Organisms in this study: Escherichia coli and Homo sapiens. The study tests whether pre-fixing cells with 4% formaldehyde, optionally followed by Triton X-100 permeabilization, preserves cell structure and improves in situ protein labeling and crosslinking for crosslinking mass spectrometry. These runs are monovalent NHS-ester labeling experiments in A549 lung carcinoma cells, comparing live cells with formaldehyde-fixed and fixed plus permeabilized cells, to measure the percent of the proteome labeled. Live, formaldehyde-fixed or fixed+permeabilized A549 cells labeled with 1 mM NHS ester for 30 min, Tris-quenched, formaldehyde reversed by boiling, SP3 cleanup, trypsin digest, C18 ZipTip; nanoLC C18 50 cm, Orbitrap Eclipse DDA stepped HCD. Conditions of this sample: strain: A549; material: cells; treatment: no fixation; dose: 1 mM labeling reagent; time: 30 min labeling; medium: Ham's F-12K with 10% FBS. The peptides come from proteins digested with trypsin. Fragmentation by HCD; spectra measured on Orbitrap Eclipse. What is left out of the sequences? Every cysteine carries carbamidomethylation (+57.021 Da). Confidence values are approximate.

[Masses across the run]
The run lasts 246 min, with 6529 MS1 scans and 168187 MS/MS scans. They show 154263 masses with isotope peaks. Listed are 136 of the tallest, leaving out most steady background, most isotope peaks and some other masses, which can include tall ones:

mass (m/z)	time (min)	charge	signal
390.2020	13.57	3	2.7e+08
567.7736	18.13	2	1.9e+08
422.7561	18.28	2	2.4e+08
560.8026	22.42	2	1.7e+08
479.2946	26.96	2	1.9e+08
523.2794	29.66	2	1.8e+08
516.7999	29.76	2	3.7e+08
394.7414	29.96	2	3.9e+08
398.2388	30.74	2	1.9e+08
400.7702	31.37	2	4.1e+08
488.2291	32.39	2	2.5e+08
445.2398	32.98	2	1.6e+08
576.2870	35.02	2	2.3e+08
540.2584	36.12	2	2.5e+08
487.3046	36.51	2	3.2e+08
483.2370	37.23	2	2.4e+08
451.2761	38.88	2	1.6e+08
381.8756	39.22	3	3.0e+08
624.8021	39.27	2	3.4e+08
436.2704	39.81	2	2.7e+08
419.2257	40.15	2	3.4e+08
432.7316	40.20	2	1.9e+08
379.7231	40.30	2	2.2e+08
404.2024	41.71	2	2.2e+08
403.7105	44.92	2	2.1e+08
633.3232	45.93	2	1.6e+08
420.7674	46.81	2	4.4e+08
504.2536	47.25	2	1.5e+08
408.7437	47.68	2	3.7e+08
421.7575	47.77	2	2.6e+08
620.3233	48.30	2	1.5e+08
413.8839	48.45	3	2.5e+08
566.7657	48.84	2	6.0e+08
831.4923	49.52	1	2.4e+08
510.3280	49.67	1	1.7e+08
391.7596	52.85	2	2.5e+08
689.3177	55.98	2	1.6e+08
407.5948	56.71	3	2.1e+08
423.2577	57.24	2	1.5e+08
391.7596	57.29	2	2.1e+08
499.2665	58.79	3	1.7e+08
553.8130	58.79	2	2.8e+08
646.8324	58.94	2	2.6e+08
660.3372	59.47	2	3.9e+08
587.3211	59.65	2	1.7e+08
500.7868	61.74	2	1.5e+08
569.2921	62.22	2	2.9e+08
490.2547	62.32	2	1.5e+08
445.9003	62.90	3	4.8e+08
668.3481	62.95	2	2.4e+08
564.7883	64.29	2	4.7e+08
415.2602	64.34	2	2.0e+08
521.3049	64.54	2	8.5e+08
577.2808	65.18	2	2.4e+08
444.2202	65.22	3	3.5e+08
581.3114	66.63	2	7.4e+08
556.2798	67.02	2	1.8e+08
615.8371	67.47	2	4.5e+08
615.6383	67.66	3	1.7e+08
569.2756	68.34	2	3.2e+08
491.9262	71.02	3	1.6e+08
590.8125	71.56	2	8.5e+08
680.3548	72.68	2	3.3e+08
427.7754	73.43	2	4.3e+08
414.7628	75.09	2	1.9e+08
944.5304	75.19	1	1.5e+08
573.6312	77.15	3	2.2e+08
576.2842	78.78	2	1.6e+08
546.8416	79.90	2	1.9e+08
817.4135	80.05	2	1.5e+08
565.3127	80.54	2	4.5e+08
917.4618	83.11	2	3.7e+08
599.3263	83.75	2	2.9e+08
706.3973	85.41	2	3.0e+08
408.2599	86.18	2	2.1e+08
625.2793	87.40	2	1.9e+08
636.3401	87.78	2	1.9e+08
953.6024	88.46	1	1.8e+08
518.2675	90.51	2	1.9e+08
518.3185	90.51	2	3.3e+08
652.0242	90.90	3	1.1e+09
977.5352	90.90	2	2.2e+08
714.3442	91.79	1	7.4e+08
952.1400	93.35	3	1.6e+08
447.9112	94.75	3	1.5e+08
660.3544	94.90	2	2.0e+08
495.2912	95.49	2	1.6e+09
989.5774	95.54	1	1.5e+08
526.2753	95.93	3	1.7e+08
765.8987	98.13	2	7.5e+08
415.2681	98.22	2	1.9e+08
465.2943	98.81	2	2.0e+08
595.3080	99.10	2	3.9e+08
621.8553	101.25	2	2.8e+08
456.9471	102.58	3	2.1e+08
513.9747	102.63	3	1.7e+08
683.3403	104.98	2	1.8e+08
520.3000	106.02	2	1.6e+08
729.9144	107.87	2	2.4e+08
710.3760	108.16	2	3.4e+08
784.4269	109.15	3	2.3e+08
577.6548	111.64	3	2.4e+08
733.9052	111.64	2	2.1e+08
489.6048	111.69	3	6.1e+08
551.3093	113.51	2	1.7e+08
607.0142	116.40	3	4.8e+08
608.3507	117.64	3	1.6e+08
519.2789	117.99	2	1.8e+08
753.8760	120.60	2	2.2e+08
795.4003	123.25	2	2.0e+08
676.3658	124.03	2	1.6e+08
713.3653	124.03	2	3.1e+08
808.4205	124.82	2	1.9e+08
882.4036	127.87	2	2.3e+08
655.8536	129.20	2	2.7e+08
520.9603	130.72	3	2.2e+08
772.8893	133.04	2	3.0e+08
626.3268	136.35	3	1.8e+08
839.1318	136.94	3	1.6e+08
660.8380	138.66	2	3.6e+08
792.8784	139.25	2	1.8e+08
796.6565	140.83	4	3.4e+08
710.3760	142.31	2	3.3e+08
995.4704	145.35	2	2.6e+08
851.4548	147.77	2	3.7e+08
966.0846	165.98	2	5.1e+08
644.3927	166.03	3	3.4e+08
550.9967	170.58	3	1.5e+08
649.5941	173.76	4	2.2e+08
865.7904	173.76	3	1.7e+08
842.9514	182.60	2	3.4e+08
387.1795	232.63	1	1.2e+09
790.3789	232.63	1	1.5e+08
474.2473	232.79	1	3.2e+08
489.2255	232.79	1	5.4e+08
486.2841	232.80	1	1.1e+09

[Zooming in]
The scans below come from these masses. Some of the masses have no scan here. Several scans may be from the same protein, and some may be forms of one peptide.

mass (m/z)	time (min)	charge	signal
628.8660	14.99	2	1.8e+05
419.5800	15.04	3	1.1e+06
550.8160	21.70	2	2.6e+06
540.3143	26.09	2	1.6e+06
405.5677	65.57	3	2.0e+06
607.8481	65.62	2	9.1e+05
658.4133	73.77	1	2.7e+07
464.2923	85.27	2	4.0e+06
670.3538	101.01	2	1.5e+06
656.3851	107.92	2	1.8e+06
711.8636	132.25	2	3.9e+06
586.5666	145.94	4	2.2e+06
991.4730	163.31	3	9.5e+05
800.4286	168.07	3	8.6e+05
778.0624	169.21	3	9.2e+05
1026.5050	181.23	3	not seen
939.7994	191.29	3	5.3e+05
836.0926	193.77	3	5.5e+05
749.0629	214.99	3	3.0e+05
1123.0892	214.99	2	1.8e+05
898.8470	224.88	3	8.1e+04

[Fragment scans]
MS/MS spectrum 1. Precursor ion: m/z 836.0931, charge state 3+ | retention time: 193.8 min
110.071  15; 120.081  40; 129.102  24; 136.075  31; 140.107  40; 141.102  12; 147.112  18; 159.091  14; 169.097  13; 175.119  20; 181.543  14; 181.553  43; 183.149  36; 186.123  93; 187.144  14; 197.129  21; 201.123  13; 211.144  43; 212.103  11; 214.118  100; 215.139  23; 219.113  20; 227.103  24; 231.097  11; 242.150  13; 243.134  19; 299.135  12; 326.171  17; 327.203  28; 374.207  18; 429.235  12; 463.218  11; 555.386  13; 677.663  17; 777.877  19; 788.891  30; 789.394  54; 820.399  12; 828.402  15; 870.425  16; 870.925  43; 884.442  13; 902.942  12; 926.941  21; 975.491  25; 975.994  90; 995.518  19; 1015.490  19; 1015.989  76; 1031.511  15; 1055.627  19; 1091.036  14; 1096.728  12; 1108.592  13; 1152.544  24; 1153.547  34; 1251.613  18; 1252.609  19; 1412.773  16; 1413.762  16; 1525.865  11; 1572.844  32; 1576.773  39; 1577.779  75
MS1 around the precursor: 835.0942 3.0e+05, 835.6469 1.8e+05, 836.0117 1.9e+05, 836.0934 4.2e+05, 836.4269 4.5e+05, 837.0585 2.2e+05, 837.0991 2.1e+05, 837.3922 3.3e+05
Rank 1: NVITEPIYPEVVHMFAVNMFR
How sure: 99%
Source protein: Serine/threonine-protein phosphatase 2A 56 kDa regulatory subunit gamma isoform (PPP2R5C, Q13362)
Fragment assignments:
- 110.071: H immonium
- 120.081: F immonium
- 136.075: Y immonium
- 175.119: y1
- 186.123: a2
- 214.118: b2
- 326.171: internal PEV
- 327.203: b3
- 374.207: internal PIY
- 788.891: y13(2+)
- 789.394: y13(2+) 13C
- 870.425: y14(2+)
- 884.442: y7
- 975.491: y16(2+)
- 1015.490: y8
- 1152.544: y9
- 1153.547: y9 13C
- 1251.613: y10
- 1252.609: y10 13C
- 1576.773: y13

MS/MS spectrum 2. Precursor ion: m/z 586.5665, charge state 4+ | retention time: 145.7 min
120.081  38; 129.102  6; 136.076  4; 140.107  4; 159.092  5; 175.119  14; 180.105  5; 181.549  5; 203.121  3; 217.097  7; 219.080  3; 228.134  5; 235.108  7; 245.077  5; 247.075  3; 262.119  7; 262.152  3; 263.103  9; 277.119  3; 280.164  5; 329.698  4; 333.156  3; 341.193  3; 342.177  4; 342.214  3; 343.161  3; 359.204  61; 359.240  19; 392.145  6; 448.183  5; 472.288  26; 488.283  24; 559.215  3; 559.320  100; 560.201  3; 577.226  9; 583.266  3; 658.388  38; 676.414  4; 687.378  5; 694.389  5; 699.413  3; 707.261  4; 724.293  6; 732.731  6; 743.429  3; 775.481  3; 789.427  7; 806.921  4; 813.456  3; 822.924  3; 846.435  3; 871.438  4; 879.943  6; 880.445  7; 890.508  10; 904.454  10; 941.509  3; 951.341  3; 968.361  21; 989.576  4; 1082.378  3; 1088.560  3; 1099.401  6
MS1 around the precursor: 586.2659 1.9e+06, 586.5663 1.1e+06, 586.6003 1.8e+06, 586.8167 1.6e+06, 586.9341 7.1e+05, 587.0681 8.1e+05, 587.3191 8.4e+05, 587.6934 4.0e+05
Rank 1: FDVQLKDLEKWQNNLLPSR
How sure: 99%
Source protein: Small ribosomal subunit protein uS8 (RPS15A, P62244)
Fragment assignments:
- 120.081: F immonium
- 159.092: W immonium
- 175.119: y1
- 180.105: y3(2+)
- 228.134: y4-17(2+)
- 235.108: a2
- 262.152: y2
- 263.103: b2
- 341.193: y3-18
- 342.177: y3-17
- 343.161: internal DVQ
- 359.204: y3
- 472.288: y4
- 694.389: y17(3+)
- 699.413: y6
- 732.731: y18(3+)
- 806.921: y13(2+)
- 813.456: y7
- 822.924: b13(2+)
- 846.435: b7
- 871.438: b14-17(2+)
- 879.943: b14(2+)
- 880.445: b14(2+) 13C
- 941.509: y8
- 1088.560: b9

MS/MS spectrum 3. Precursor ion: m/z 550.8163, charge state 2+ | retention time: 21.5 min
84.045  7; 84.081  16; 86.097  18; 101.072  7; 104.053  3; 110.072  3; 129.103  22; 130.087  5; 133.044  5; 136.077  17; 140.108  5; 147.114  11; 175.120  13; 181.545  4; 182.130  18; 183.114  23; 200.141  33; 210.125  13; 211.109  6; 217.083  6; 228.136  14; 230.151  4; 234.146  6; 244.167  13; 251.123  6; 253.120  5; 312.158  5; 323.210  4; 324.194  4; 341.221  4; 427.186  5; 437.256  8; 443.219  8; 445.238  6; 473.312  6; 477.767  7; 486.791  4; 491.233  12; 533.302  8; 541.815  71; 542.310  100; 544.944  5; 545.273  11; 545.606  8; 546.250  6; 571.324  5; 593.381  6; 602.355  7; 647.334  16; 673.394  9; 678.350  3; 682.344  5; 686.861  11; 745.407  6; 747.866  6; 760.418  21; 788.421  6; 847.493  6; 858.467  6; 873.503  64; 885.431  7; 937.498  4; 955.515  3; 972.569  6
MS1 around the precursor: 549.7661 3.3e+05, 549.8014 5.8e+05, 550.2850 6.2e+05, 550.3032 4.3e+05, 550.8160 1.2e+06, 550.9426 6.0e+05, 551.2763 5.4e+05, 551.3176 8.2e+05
Rank 1: QVLIRPCSK
How sure: 99%
Source protein: Small ribosomal subunit protein uS8 (RPS15A, P62244)
Fragment assignments:
- 84.045: Q-17 immonium
- 84.081: K-17 immonium
- 86.097: L/I immonium
- 101.072: a1
- 129.103: y1-18
- 130.087: y1-17
- 133.044: C(cam) immonium
- 147.114: y1
- 200.141: a2
- 210.125: b2-18
- 211.109: b2-17
- 228.136: b2
- 234.146: y2
- 323.210: b3-18
- 324.194: b3-17
- 341.221: b3
- 437.256: y7(2+)
- 477.767: b8(2+)
- 486.791: y8(2+)
- 491.233: y4
- 541.815: precursor-18(2+)
- 542.310: precursor-17(2+)
- 593.381: b5-17
- 647.334: y5
- 760.418: y6
- 873.503: y7
- 937.498: b8-17
- 972.569: y8

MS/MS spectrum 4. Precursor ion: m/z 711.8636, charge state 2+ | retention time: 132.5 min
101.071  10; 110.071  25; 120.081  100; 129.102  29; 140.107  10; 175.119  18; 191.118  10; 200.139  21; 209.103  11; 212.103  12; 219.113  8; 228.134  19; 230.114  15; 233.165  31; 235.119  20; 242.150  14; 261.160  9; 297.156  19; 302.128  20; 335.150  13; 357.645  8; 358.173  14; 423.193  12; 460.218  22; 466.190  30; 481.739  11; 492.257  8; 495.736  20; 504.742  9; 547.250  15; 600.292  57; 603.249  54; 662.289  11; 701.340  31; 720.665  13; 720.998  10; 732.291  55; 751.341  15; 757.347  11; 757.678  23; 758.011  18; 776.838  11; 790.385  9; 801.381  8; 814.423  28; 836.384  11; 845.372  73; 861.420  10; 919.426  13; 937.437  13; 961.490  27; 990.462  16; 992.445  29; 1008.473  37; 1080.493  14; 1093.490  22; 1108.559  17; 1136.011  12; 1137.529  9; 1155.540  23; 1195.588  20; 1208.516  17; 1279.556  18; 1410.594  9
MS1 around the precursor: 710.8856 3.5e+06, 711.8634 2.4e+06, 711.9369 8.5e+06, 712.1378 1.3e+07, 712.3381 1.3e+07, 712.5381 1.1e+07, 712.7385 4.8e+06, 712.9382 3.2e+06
Rank 1: NLSFFLTPPCAR
How sure: 99%
Source protein: Signal transducer and activator of transcription 1-alpha/beta (STAT1, P42224)
Fragment assignments:
- 120.081: F immonium
- 175.119: y1
- 200.139: a2
- 228.134: b2
- 297.156: b3-18
- 600.292: y5
- 701.340: y6
- 814.423: y7
- 961.490: y8
- 1108.559: y9
- 1195.588: y10

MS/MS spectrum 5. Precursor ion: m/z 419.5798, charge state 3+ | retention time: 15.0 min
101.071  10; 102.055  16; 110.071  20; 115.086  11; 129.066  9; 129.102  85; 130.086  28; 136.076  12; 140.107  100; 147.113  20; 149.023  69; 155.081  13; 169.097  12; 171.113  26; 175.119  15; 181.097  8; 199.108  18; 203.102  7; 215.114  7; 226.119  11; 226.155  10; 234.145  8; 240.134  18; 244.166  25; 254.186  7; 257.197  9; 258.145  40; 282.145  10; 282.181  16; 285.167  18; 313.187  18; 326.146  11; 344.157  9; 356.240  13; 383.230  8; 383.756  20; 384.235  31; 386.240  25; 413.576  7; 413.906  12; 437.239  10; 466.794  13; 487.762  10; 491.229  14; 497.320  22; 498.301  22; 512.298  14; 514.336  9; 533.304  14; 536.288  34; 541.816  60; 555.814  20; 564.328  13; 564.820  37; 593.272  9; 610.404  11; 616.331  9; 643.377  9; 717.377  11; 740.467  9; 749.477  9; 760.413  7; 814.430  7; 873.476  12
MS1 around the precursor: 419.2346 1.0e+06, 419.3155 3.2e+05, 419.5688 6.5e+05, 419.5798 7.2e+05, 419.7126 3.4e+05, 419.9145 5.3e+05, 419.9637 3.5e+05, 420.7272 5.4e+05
Relative to scan 3, this peptide measures about 156.10 Da heavier. The peaks in common include that scan's y1, y2, y4 and y6. Shifted by that mass, divided by the ion's charge: that scan's b2 to 384.235 (b3 here), b3 to 497.320 (b4 here), b8(2+) to 555.814 (b9(2+) here).
Rank 1: RQVLIRPCSK
How sure: 99%
Source protein: Small ribosomal subunit protein uS8 (RPS15A, P62244)
Fragment assignments:
- 101.071: Q immonium
- 129.102: y1-18
- 130.086: y1-17
- 147.113: y1
- 234.145: y2
- 285.167: b2
- 356.240: a3
- 383.756: b6(2+)
- 384.235: b3
- 413.576: precursor-18(3+)
- 413.906: precursor-17(3+)
- 491.229: y4
- 497.320: b4
- 512.298: b8(2+)
- 541.816: y9-18(2+)
- 555.814: b9(2+)
- 610.404: b5
- 749.477: b6-17
- 760.413: y6

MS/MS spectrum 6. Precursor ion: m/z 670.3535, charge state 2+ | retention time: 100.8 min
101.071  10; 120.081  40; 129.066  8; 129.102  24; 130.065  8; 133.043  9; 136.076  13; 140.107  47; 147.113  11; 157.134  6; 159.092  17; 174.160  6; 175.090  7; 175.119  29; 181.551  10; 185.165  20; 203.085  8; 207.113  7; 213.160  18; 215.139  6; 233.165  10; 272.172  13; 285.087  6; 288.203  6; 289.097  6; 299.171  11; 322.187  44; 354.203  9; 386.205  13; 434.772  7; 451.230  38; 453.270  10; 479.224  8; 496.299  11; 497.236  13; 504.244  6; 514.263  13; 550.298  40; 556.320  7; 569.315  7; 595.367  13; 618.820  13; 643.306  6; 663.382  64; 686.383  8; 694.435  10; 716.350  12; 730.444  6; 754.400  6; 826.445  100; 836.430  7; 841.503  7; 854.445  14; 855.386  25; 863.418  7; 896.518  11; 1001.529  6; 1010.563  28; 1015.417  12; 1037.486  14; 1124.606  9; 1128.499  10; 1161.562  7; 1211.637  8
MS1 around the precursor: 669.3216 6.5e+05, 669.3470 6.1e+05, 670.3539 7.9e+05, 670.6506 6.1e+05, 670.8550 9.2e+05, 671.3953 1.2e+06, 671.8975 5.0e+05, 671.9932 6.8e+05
Rank 1: GASNK(+56.03)YLVEFR
How sure: 90%
Source protein: Proteasomal ubiquitin receptor ADRM1 (ADRM1, Q16186)
Fragment assignments:
- 101.071: a2
- 120.081: F immonium
- 129.066: b2
- 136.076: Y immonium
- 175.119: y1
- 185.165: internal LV-28
- 213.160: internal LV
- 299.171: internal NK(+56.03)
- 322.187: y2
- 386.205: internal SNK(+56.03)
- 451.230: y3
- 497.236: b5-17
- 514.263: b5
- 550.298: y4
- 663.382: y5
- 826.445: y6
- 1010.563: y7
- 1124.606: y8
- 1211.637: y9

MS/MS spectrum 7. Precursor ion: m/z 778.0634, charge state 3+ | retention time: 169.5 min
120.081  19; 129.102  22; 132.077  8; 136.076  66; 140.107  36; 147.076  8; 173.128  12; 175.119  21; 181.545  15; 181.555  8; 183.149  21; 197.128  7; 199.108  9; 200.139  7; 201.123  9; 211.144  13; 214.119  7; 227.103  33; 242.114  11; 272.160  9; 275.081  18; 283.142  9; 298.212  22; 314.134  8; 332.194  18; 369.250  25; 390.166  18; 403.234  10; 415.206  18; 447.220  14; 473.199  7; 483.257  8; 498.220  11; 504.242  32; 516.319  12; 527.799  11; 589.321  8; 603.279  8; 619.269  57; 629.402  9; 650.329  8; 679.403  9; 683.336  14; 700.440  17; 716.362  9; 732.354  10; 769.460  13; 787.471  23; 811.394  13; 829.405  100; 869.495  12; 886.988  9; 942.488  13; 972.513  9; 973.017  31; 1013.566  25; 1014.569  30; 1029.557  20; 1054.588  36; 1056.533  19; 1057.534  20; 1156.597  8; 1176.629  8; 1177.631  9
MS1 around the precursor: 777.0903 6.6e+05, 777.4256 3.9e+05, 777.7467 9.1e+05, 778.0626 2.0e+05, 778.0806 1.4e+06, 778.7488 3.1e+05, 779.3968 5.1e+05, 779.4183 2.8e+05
Rank 1: STAAPLTMTMCLPDLK(+56.03)EIQR
How sure: 35%
Source protein: GDP-fucose protein O-fucosyltransferase 1 (POFUT1, Q9H488), if the peptide is right
Fragment assignments:
- 175.119: y1
- 242.114: b3-18
- 527.799: y8(2+)
- 1054.588: y8

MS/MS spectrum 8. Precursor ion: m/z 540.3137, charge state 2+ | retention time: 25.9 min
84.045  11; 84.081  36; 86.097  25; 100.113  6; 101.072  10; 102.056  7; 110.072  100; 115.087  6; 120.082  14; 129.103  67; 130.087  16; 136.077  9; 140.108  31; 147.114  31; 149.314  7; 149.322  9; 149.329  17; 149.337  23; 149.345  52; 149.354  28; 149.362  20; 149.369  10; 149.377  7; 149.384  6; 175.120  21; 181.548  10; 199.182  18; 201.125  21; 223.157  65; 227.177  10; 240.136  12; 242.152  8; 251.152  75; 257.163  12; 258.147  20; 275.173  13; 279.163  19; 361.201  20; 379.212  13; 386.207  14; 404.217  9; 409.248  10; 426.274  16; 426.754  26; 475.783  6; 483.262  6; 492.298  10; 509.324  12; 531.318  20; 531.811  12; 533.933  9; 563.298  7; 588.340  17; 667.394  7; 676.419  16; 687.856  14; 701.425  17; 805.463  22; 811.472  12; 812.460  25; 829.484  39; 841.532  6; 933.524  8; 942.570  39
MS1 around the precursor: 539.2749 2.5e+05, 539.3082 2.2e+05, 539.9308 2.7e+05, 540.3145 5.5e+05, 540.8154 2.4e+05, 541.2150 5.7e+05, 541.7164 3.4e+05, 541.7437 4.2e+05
Rank 1: HLQLK(+56.03)EQK
How sure: 90%
Source protein: Signal transducer and activator of transcription 1-alpha/beta (STAT1, P42224)
Fragment assignments:
- 84.045: E-18 immonium
- 84.081: K-17 immonium
- 86.097: L/I immonium
- 101.072: Q immonium
- 102.056: E immonium
- 110.072: H immonium
- 129.103: y1-18
- 130.087: y1-17
- 147.114: y1
- 223.157: a2
- 242.152: internal LQ
- 251.152: b2
- 257.163: y2-18
- 258.147: y2-17
- 275.173: y2
- 361.201: b3-18
- 379.212: b3
- 386.207: y3-18
- 404.217: y3
- 426.274: internal QLK(+56.03)
- 492.298: b4
- 531.318: precursor-18(2+)
- 588.340: y4
- 676.419: b5
- 701.425: y5
- 805.463: b6
- 811.472: y6-18
- 812.460: y6-17
- 829.484: y6
- 933.524: b7
- 942.570: y7

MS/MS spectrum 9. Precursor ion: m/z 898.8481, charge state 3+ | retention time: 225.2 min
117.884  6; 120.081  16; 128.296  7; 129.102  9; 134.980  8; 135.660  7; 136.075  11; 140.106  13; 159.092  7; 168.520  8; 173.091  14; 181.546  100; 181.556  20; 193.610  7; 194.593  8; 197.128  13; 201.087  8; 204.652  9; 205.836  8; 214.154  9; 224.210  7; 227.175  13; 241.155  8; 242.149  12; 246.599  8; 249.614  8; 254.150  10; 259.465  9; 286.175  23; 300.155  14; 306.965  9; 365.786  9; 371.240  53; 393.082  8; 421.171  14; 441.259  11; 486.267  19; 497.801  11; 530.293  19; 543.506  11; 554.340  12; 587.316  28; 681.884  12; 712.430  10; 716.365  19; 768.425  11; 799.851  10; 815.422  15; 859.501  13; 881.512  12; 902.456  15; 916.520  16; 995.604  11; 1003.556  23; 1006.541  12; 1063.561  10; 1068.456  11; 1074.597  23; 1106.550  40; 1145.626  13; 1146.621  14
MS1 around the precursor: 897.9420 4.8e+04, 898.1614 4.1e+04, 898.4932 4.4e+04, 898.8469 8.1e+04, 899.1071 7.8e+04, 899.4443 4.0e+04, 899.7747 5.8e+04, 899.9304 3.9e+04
Rank 1: QLLSPGTALILLEAQAASGFLLDPVR isolated at M+1
How sure: 90%
Source protein: Plectin (PLEC, Q15149)
Fragment assignments:
- 120.081: F immonium
- 214.154: a2
- 242.149: b2
- 286.175: internal TAL
- 371.240: y3
- 486.267: y4
- 712.430: y6
- 768.425: b8
- 859.501: y7
- 881.512: b9
- 916.520: y8
- 1003.556: y9
- 1074.597: y10
- 1145.626: y11
- 1146.621: y11 13C
Likely also present: SADFVVEAIGDDVGTLGFSVEGPSQAK [z=3] - b4 421.171, y5 530.293, y6 587.316, y8 815.422, y9 902.456, y11 1106.550

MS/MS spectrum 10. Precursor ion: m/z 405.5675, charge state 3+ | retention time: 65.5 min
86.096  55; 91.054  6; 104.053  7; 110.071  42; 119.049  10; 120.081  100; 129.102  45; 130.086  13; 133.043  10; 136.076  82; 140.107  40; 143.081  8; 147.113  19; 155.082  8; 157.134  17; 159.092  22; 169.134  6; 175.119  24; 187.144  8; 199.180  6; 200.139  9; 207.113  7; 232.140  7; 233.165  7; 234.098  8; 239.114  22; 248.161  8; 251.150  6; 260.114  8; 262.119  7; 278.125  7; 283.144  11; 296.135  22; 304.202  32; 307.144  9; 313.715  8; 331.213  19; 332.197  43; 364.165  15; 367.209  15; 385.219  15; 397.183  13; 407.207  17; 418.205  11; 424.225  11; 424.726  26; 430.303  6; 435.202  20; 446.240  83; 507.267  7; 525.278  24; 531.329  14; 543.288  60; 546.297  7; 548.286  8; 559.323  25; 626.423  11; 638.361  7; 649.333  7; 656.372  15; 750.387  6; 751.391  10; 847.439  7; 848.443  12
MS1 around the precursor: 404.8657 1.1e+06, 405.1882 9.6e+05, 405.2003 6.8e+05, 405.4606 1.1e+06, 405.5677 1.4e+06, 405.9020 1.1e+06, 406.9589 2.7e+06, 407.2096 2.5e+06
Rank 1: K(+56.03)FNILGTHTK
How sure: 90%
Source protein: Signal transducer and activator of transcription 1-alpha/beta (STAT1, P42224)
Fragment assignments:
- 86.096: L/I immonium
- 110.071: H immonium
- 120.081: F immonium
- 129.102: y1-18
- 130.086: y1-17
- 147.113: y1
- 157.134: a1
- 239.114: internal TH
- 248.161: y2
- 262.119: internal FN
- 278.125: internal GTH-18
- 296.135: internal GTH
- 304.202: a2
- 332.197: b2
- 367.209: y3-18
- 385.219: y3
- 397.183: internal GTHT
- 446.240: b3
- 525.278: y5-18
- 531.329: a4
- 543.288: y5
- 559.323: b4
- 638.361: y6-18
- 656.372: y6

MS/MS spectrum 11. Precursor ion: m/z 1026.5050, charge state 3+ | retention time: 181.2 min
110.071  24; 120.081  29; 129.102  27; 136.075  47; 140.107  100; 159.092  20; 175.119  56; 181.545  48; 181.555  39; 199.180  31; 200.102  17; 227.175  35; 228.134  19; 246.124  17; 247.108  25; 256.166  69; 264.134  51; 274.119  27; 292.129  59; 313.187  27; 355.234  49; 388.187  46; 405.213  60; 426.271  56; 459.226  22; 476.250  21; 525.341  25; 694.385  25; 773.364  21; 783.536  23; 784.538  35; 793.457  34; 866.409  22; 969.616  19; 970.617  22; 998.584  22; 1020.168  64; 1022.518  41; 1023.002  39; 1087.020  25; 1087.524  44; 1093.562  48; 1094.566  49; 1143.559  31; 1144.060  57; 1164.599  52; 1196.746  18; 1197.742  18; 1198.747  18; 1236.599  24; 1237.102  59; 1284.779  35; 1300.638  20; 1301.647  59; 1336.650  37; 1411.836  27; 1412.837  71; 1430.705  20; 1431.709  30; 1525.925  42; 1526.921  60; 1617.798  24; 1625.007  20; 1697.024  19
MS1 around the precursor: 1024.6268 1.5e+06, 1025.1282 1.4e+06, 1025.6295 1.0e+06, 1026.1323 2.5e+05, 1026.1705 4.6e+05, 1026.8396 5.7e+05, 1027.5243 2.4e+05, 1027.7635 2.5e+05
Rank 1: QYLAQWLEK(+56.03)QDWEHAANDVSFATIR isolated at M+2
How sure: 90%
Source protein: Signal transducer and activator of transcription 1-alpha/beta (STAT1, P42224)
Fragment assignments:
- 110.071: H immonium
- 120.081: F immonium
- 136.075: Y immonium
- 159.092: W immonium
- 175.119: y1
- 200.102: internal AQ
- 264.134: a2
- 274.119: b2-18
- 292.129: b2
- 313.187: internal K(+56.03)Q
- 388.187: b3-17
- 405.213: b3
- 459.226: b4-17
- 476.250: b4
- 694.385: y6
- 773.364: b6-17
- 793.457: y7
- 866.409: y15(2+)
- 1020.168: precursor-17(3+)
- 1022.518: y9
- 1087.020: y18(2+)
- 1087.524: y18(2+) 13C
- 1093.562: y10
- 1094.566: y10 13C
- 1143.559: y19(2+)
- 1144.060: y19(2+) 13C
- 1164.599: y11
- 1236.599: y20(2+)
- 1237.102: y20(2+) 13C
- 1300.638: y21(2+)
- 1301.647: y12
- 1430.705: y13
- 1431.709: y13 13C

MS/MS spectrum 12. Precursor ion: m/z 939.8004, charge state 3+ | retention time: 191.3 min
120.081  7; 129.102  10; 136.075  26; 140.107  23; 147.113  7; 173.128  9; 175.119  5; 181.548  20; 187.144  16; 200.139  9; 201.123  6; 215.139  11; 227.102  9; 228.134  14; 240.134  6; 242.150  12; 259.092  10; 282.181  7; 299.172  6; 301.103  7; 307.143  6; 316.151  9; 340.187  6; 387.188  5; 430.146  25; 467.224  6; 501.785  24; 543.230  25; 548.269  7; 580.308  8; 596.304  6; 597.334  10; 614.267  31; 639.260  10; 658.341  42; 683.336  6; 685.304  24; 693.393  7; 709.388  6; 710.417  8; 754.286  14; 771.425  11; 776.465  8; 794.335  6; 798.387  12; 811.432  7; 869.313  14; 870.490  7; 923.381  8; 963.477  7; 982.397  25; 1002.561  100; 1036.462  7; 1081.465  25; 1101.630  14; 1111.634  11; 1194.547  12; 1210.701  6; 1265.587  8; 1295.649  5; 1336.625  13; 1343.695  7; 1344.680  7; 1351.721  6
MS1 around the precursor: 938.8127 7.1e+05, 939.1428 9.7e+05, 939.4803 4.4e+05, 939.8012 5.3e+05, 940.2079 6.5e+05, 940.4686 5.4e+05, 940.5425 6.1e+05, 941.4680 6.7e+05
Rank 1: SLDAQSVYVATDSESYVPELQQLFK
How sure: 90%
Source protein: GDP-fucose protein O-fucosyltransferase 1 (POFUT1, Q9H488)
Fragment assignments:
- 120.081: F immonium
- 129.102: y1-18
- 136.075: Y immonium
- 147.113: y1
- 173.128: a2
- 201.123: b2
- 316.151: b3
- 340.187: internal PEL
- 387.188: b4
- 501.785: y8(2+)
- 596.304: internal PELQQ
- 683.336: b7-18
- 709.388: internal PELQQL
- 776.465: y6
- 963.477: b9
- 1002.561: y8
- 1101.630: y9
- 1351.721: y11

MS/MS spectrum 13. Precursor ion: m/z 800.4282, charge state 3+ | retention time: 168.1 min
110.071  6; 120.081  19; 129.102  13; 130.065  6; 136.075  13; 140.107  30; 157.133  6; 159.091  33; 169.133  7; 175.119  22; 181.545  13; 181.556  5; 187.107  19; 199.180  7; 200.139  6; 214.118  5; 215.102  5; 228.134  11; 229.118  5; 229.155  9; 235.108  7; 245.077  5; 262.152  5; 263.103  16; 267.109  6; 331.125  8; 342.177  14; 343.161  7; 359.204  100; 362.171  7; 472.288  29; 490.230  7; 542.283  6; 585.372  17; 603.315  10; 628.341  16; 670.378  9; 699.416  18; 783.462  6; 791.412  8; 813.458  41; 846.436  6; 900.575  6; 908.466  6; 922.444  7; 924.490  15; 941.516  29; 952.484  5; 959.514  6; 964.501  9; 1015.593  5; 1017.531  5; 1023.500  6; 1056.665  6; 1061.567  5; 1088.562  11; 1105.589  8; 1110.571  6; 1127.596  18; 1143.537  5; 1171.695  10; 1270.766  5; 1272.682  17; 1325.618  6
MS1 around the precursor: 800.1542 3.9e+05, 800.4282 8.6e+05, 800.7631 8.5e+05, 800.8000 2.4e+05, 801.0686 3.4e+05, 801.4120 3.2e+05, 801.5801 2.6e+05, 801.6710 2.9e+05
Relative to scan 2, the neutral mass is about 56.03 Da heavier. The peaks in common include scan 2's b9, y1, y2, y3, y4, y6, y7 and y8.
Rank 1: FDVQLKDLEK(+56.03)WQNNLLPSR
How sure: 90%
Source protein: Small ribosomal subunit protein uS8 (RPS15A, P62244)
Fragment assignments:
- 120.081: F immonium
- 159.091: W immonium
- 175.119: y1
- 187.107: internal DV-28
- 215.102: internal DV
- 228.134: y4-17(2+)
- 229.118: internal DL
- 235.108: a2
- 262.152: y2
- 263.103: b2
- 342.177: y3-17
- 343.161: internal DVQ
- 359.204: y3
- 362.171: b3
- 472.288: y4
- 490.230: b4
- 542.283: internal DLEK(+56.03)
- 585.372: y5
- 603.315: b5
- 699.416: y6
- 813.458: y7
- 846.436: b7
- 924.490: y8-17
- 941.516: y8
- 959.514: b8
- 964.501: b15(2+)
- 1088.562: b9
- 1110.571: y9-17
- 1127.596: y9
- 1272.682: b10

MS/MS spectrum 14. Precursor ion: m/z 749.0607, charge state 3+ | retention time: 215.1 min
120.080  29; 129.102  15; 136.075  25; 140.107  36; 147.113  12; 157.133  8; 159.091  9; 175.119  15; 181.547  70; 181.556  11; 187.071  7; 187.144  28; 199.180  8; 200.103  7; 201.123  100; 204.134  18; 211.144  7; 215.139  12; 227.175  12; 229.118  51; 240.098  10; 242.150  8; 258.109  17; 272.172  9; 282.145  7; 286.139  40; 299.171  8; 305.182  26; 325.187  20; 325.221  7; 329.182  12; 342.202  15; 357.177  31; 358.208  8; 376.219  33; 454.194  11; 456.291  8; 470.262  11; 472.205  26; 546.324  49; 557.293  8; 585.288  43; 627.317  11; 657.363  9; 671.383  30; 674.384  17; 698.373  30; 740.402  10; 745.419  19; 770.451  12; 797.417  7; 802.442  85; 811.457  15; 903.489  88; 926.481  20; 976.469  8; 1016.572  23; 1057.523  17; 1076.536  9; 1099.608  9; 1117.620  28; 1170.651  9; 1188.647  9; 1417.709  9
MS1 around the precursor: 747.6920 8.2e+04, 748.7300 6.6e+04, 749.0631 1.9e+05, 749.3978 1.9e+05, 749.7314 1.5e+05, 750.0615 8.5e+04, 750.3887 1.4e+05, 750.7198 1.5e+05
Rank 1: DLGADIILDMATLTGAQGIATGK
How sure: 99%
Source protein: Probable aminopeptidase NPEPL1 (NPEPL1, Q8NDH3)
Fragment assignments:
- 129.102: y1-18
- 147.113: y1
- 187.071: internal AD
- 187.144: internal TL-28
- 199.180: internal II-28
- 200.103: internal AQ
- 201.123: a2
- 204.134: y2
- 215.139: internal TL
- 227.175: internal II
- 229.118: b2
- 242.150: internal LGA
- 286.139: b3
- 299.171: internal QGI
- 305.182: y3
- 329.182: y7-17(2+)
- 342.202: internal DII
- 357.177: b4
- 358.208: y4-18
- 376.219: y4
- 454.194: b5-18
- 472.205: b5
- 546.324: y6
- 557.293: a6
- 585.288: b6
- 674.384: y7
- 698.373: b7
- 745.419: y8
- 802.442: y9
- 811.457: b8
- 903.489: y10
- 926.481: b9
- 1016.572: y11
- 1057.523: b10
- 1099.608: y12-18
- 1117.620: y12
- 1170.651: y13-18
- 1188.647: y13
- 1417.709: y15-17

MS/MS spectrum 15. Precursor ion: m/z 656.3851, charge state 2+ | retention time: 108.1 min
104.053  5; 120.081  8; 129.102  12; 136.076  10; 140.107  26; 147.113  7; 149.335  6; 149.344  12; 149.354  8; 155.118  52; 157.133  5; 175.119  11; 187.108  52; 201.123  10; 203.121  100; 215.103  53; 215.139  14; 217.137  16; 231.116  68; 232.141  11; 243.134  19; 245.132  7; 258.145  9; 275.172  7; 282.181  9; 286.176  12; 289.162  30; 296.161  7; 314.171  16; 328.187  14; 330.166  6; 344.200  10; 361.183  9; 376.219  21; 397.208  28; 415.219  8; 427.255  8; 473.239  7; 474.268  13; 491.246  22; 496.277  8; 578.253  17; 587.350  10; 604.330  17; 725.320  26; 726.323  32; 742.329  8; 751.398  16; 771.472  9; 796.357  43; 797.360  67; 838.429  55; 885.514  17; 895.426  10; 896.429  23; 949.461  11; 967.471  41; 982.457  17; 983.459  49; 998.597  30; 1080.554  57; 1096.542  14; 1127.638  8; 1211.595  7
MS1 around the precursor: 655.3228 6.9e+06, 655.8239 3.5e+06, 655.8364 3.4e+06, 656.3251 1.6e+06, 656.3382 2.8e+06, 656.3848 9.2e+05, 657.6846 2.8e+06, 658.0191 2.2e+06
Rank 1: K(+56.03)ELNK(+56.03)ILEGR
How sure: 35%
Source protein: Dihydrolipoyllysine-residue acetyltransferase component of pyruvate dehydrogenase complex, mitochondrial (DLAT, P10515), if the peptide is right
Fragment assignments:
- 157.133: a1
- 175.119: y1
- 232.141: y2
- 286.176: a2
- 296.161: b2-18
- 314.171: b2
- 361.183: y3
- 427.255: b3
- 474.268: y4
- 587.350: y5
- 771.472: y6
- 885.514: y7
- 998.597: y8
- 1127.638: y9

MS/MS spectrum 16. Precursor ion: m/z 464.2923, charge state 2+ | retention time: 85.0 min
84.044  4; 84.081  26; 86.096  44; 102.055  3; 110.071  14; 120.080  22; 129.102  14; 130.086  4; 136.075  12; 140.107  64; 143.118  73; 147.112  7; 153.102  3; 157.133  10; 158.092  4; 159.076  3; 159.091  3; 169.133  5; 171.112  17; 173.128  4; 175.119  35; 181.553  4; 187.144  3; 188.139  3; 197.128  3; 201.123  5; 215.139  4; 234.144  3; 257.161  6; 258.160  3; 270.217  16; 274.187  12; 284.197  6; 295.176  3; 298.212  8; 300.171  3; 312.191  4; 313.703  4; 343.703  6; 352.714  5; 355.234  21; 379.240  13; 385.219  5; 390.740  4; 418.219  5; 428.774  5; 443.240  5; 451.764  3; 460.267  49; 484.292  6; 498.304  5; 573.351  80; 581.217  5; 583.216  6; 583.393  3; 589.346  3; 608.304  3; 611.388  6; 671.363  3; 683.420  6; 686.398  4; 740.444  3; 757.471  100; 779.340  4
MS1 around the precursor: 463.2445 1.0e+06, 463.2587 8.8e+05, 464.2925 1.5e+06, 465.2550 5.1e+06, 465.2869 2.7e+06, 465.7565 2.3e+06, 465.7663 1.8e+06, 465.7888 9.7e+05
Rank 1: AVK(+56.03)LWVR
How sure: 90%
Source protein: GDP-fucose protein O-fucosyltransferase 1 (POFUT1, Q9H488)
Fragment assignments:
- 86.096: L/I immonium
- 143.118: a2
- 153.102: b2-18
- 158.092: y1-17
- 159.091: W immonium
- 171.112: b2
- 175.119: y1
- 257.161: y2-17
- 270.217: internal K(+56.03)L-28
- 274.187: y2
- 284.197: internal VK(+56.03)
- 298.212: internal K(+56.03)L
- 300.171: internal LW
- 355.234: b3
- 379.240: y5(2+)
- 428.774: y6(2+)
- 443.240: y3-17
- 460.267: y3
- 484.292: internal K(+56.03)LW
- 573.351: y4
- 740.444: y5-17
- 757.471: y5

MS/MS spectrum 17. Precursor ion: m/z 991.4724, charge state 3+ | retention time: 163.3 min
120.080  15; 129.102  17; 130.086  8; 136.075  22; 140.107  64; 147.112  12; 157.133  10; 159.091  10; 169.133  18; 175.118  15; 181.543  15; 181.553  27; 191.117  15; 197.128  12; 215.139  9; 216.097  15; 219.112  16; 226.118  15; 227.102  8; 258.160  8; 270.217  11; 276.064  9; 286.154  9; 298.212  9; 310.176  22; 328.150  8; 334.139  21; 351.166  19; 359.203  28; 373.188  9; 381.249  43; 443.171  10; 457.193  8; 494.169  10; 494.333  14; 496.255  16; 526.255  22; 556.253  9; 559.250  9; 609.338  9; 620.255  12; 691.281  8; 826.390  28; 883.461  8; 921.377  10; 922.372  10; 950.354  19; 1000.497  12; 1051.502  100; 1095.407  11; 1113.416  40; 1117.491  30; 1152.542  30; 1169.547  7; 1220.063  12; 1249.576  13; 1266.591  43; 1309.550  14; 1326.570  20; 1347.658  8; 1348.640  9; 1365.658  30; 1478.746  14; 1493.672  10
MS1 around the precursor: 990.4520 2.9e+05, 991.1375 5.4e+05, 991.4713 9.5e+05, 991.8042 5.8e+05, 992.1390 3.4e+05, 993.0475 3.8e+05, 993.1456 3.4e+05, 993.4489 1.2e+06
Rank 1: AFDCPETEYPVK(+56.03)IVNTPQGCLWYK isolated at M+1
How sure: 90%
Source protein: Nardilysin (NRDC, O43847)
Fragment assignments:
- 120.080: F immonium
- 129.102: y1-18
- 130.086: y1-17
- 136.075: Y immonium
- 147.112: y1
- 159.091: W immonium
- 169.133: internal PV-28
- 191.117: a2
- 197.128: internal PV
- 216.097: internal NT
- 219.112: b2
- 226.118: internal PQ
- 227.102: internal PE
- 270.217: internal K(+56.03)I-28
- 276.064: internal DC
- 298.212: internal K(+56.03)I
- 310.176: y2
- 328.150: internal PET
- 334.139: b3
- 381.249: internal PVK(+56.03)
- 443.171: internal PQGC
- 457.193: internal PETE
- 494.169: b4
- 494.333: internal PVK(+56.03)I
- 496.255: y3
- 526.255: y8(2+)
- 556.253: internal PQGCL
- 609.338: y4
- 620.255: internal PETEY
- 826.390: y6
- 950.354: b8
- 1051.502: y8
- 1095.407: b9-18
- 1113.416: b9
- 1152.542: y9
- 1249.576: y10-17
- 1266.591: y10
- 1347.658: y11-18
- 1348.640: y11-17
- 1365.658: y11
- 1478.746: y12
- 1493.672: b12

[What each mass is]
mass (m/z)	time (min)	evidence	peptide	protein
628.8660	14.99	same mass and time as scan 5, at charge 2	RQVLIRPCSK	RPS15A
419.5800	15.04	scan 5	RQVLIRPCSK	RPS15A
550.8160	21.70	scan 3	QVLIRPCSK	RPS15A
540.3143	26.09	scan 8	HLQLK(+56.03)EQK	STAT1
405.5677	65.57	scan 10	K(+56.03)FNILGTHTK	STAT1
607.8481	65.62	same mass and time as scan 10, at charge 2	K(+56.03)FNILGTHTK	STAT1
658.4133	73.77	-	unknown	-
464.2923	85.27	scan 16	AVK(+56.03)LWVR	POFUT1
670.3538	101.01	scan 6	GASNK(+56.03)YLVEFR	ADRM1
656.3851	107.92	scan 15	K(+56.03)ELNK(+56.03)ILEGR (only a guess)	DLAT, if the peptide is right
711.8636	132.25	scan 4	NLSFFLTPPCAR	STAT1
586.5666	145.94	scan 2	FDVQLKDLEKWQNNLLPSR	RPS15A
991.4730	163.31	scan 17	AFDCPETEYPVK(+56.03)IVNTPQGCLWYK isolated at M+1	NRDC
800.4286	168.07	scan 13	FDVQLKDLEK(+56.03)WQNNLLPSR	RPS15A
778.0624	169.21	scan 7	STAAPLTMTMCLPDLK(+56.03)EIQR (only a guess)	POFUT1, if the peptide is right
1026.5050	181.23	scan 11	QYLAQWLEK(+56.03)QDWEHAANDVSFATIR isolated at M+2	STAT1
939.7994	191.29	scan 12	SLDAQSVYVATDSESYVPELQQLFK	POFUT1
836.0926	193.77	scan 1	NVITEPIYPEVVHMFAVNMFR	PPP2R5C
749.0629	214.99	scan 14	DLGADIILDMATLTGAQGIATGK	NPEPL1
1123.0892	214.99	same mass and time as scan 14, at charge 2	DLGADIILDMATLTGAQGIATGK	NPEPL1
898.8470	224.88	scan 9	QLLSPGTALILLEAQAASGFLLDPVR isolated at M+1	PLEC

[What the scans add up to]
- Scans 2, 3, 5 and 13: 3 peptides of Small ribosomal subunit protein uS8 (RPS15A, P62244). These scans cover residues 23-32 and 79-97 of its 130 residues.
- Scans 4, 8, 10 and 11: 4 peptides of Signal transducer and activator of transcription 1-alpha/beta (STAT1, P42224). These scans cover residues 32-56, 379-388, 406-413 and 483-494 of its 750 residues.
- Scans 12 and 16: 2 peptides of GDP-fucose protein O-fucosyltransferase 1 (POFUT1, Q9H488). These scans cover residues 293-324 of its 388 residues. Scan 7 may belong here too.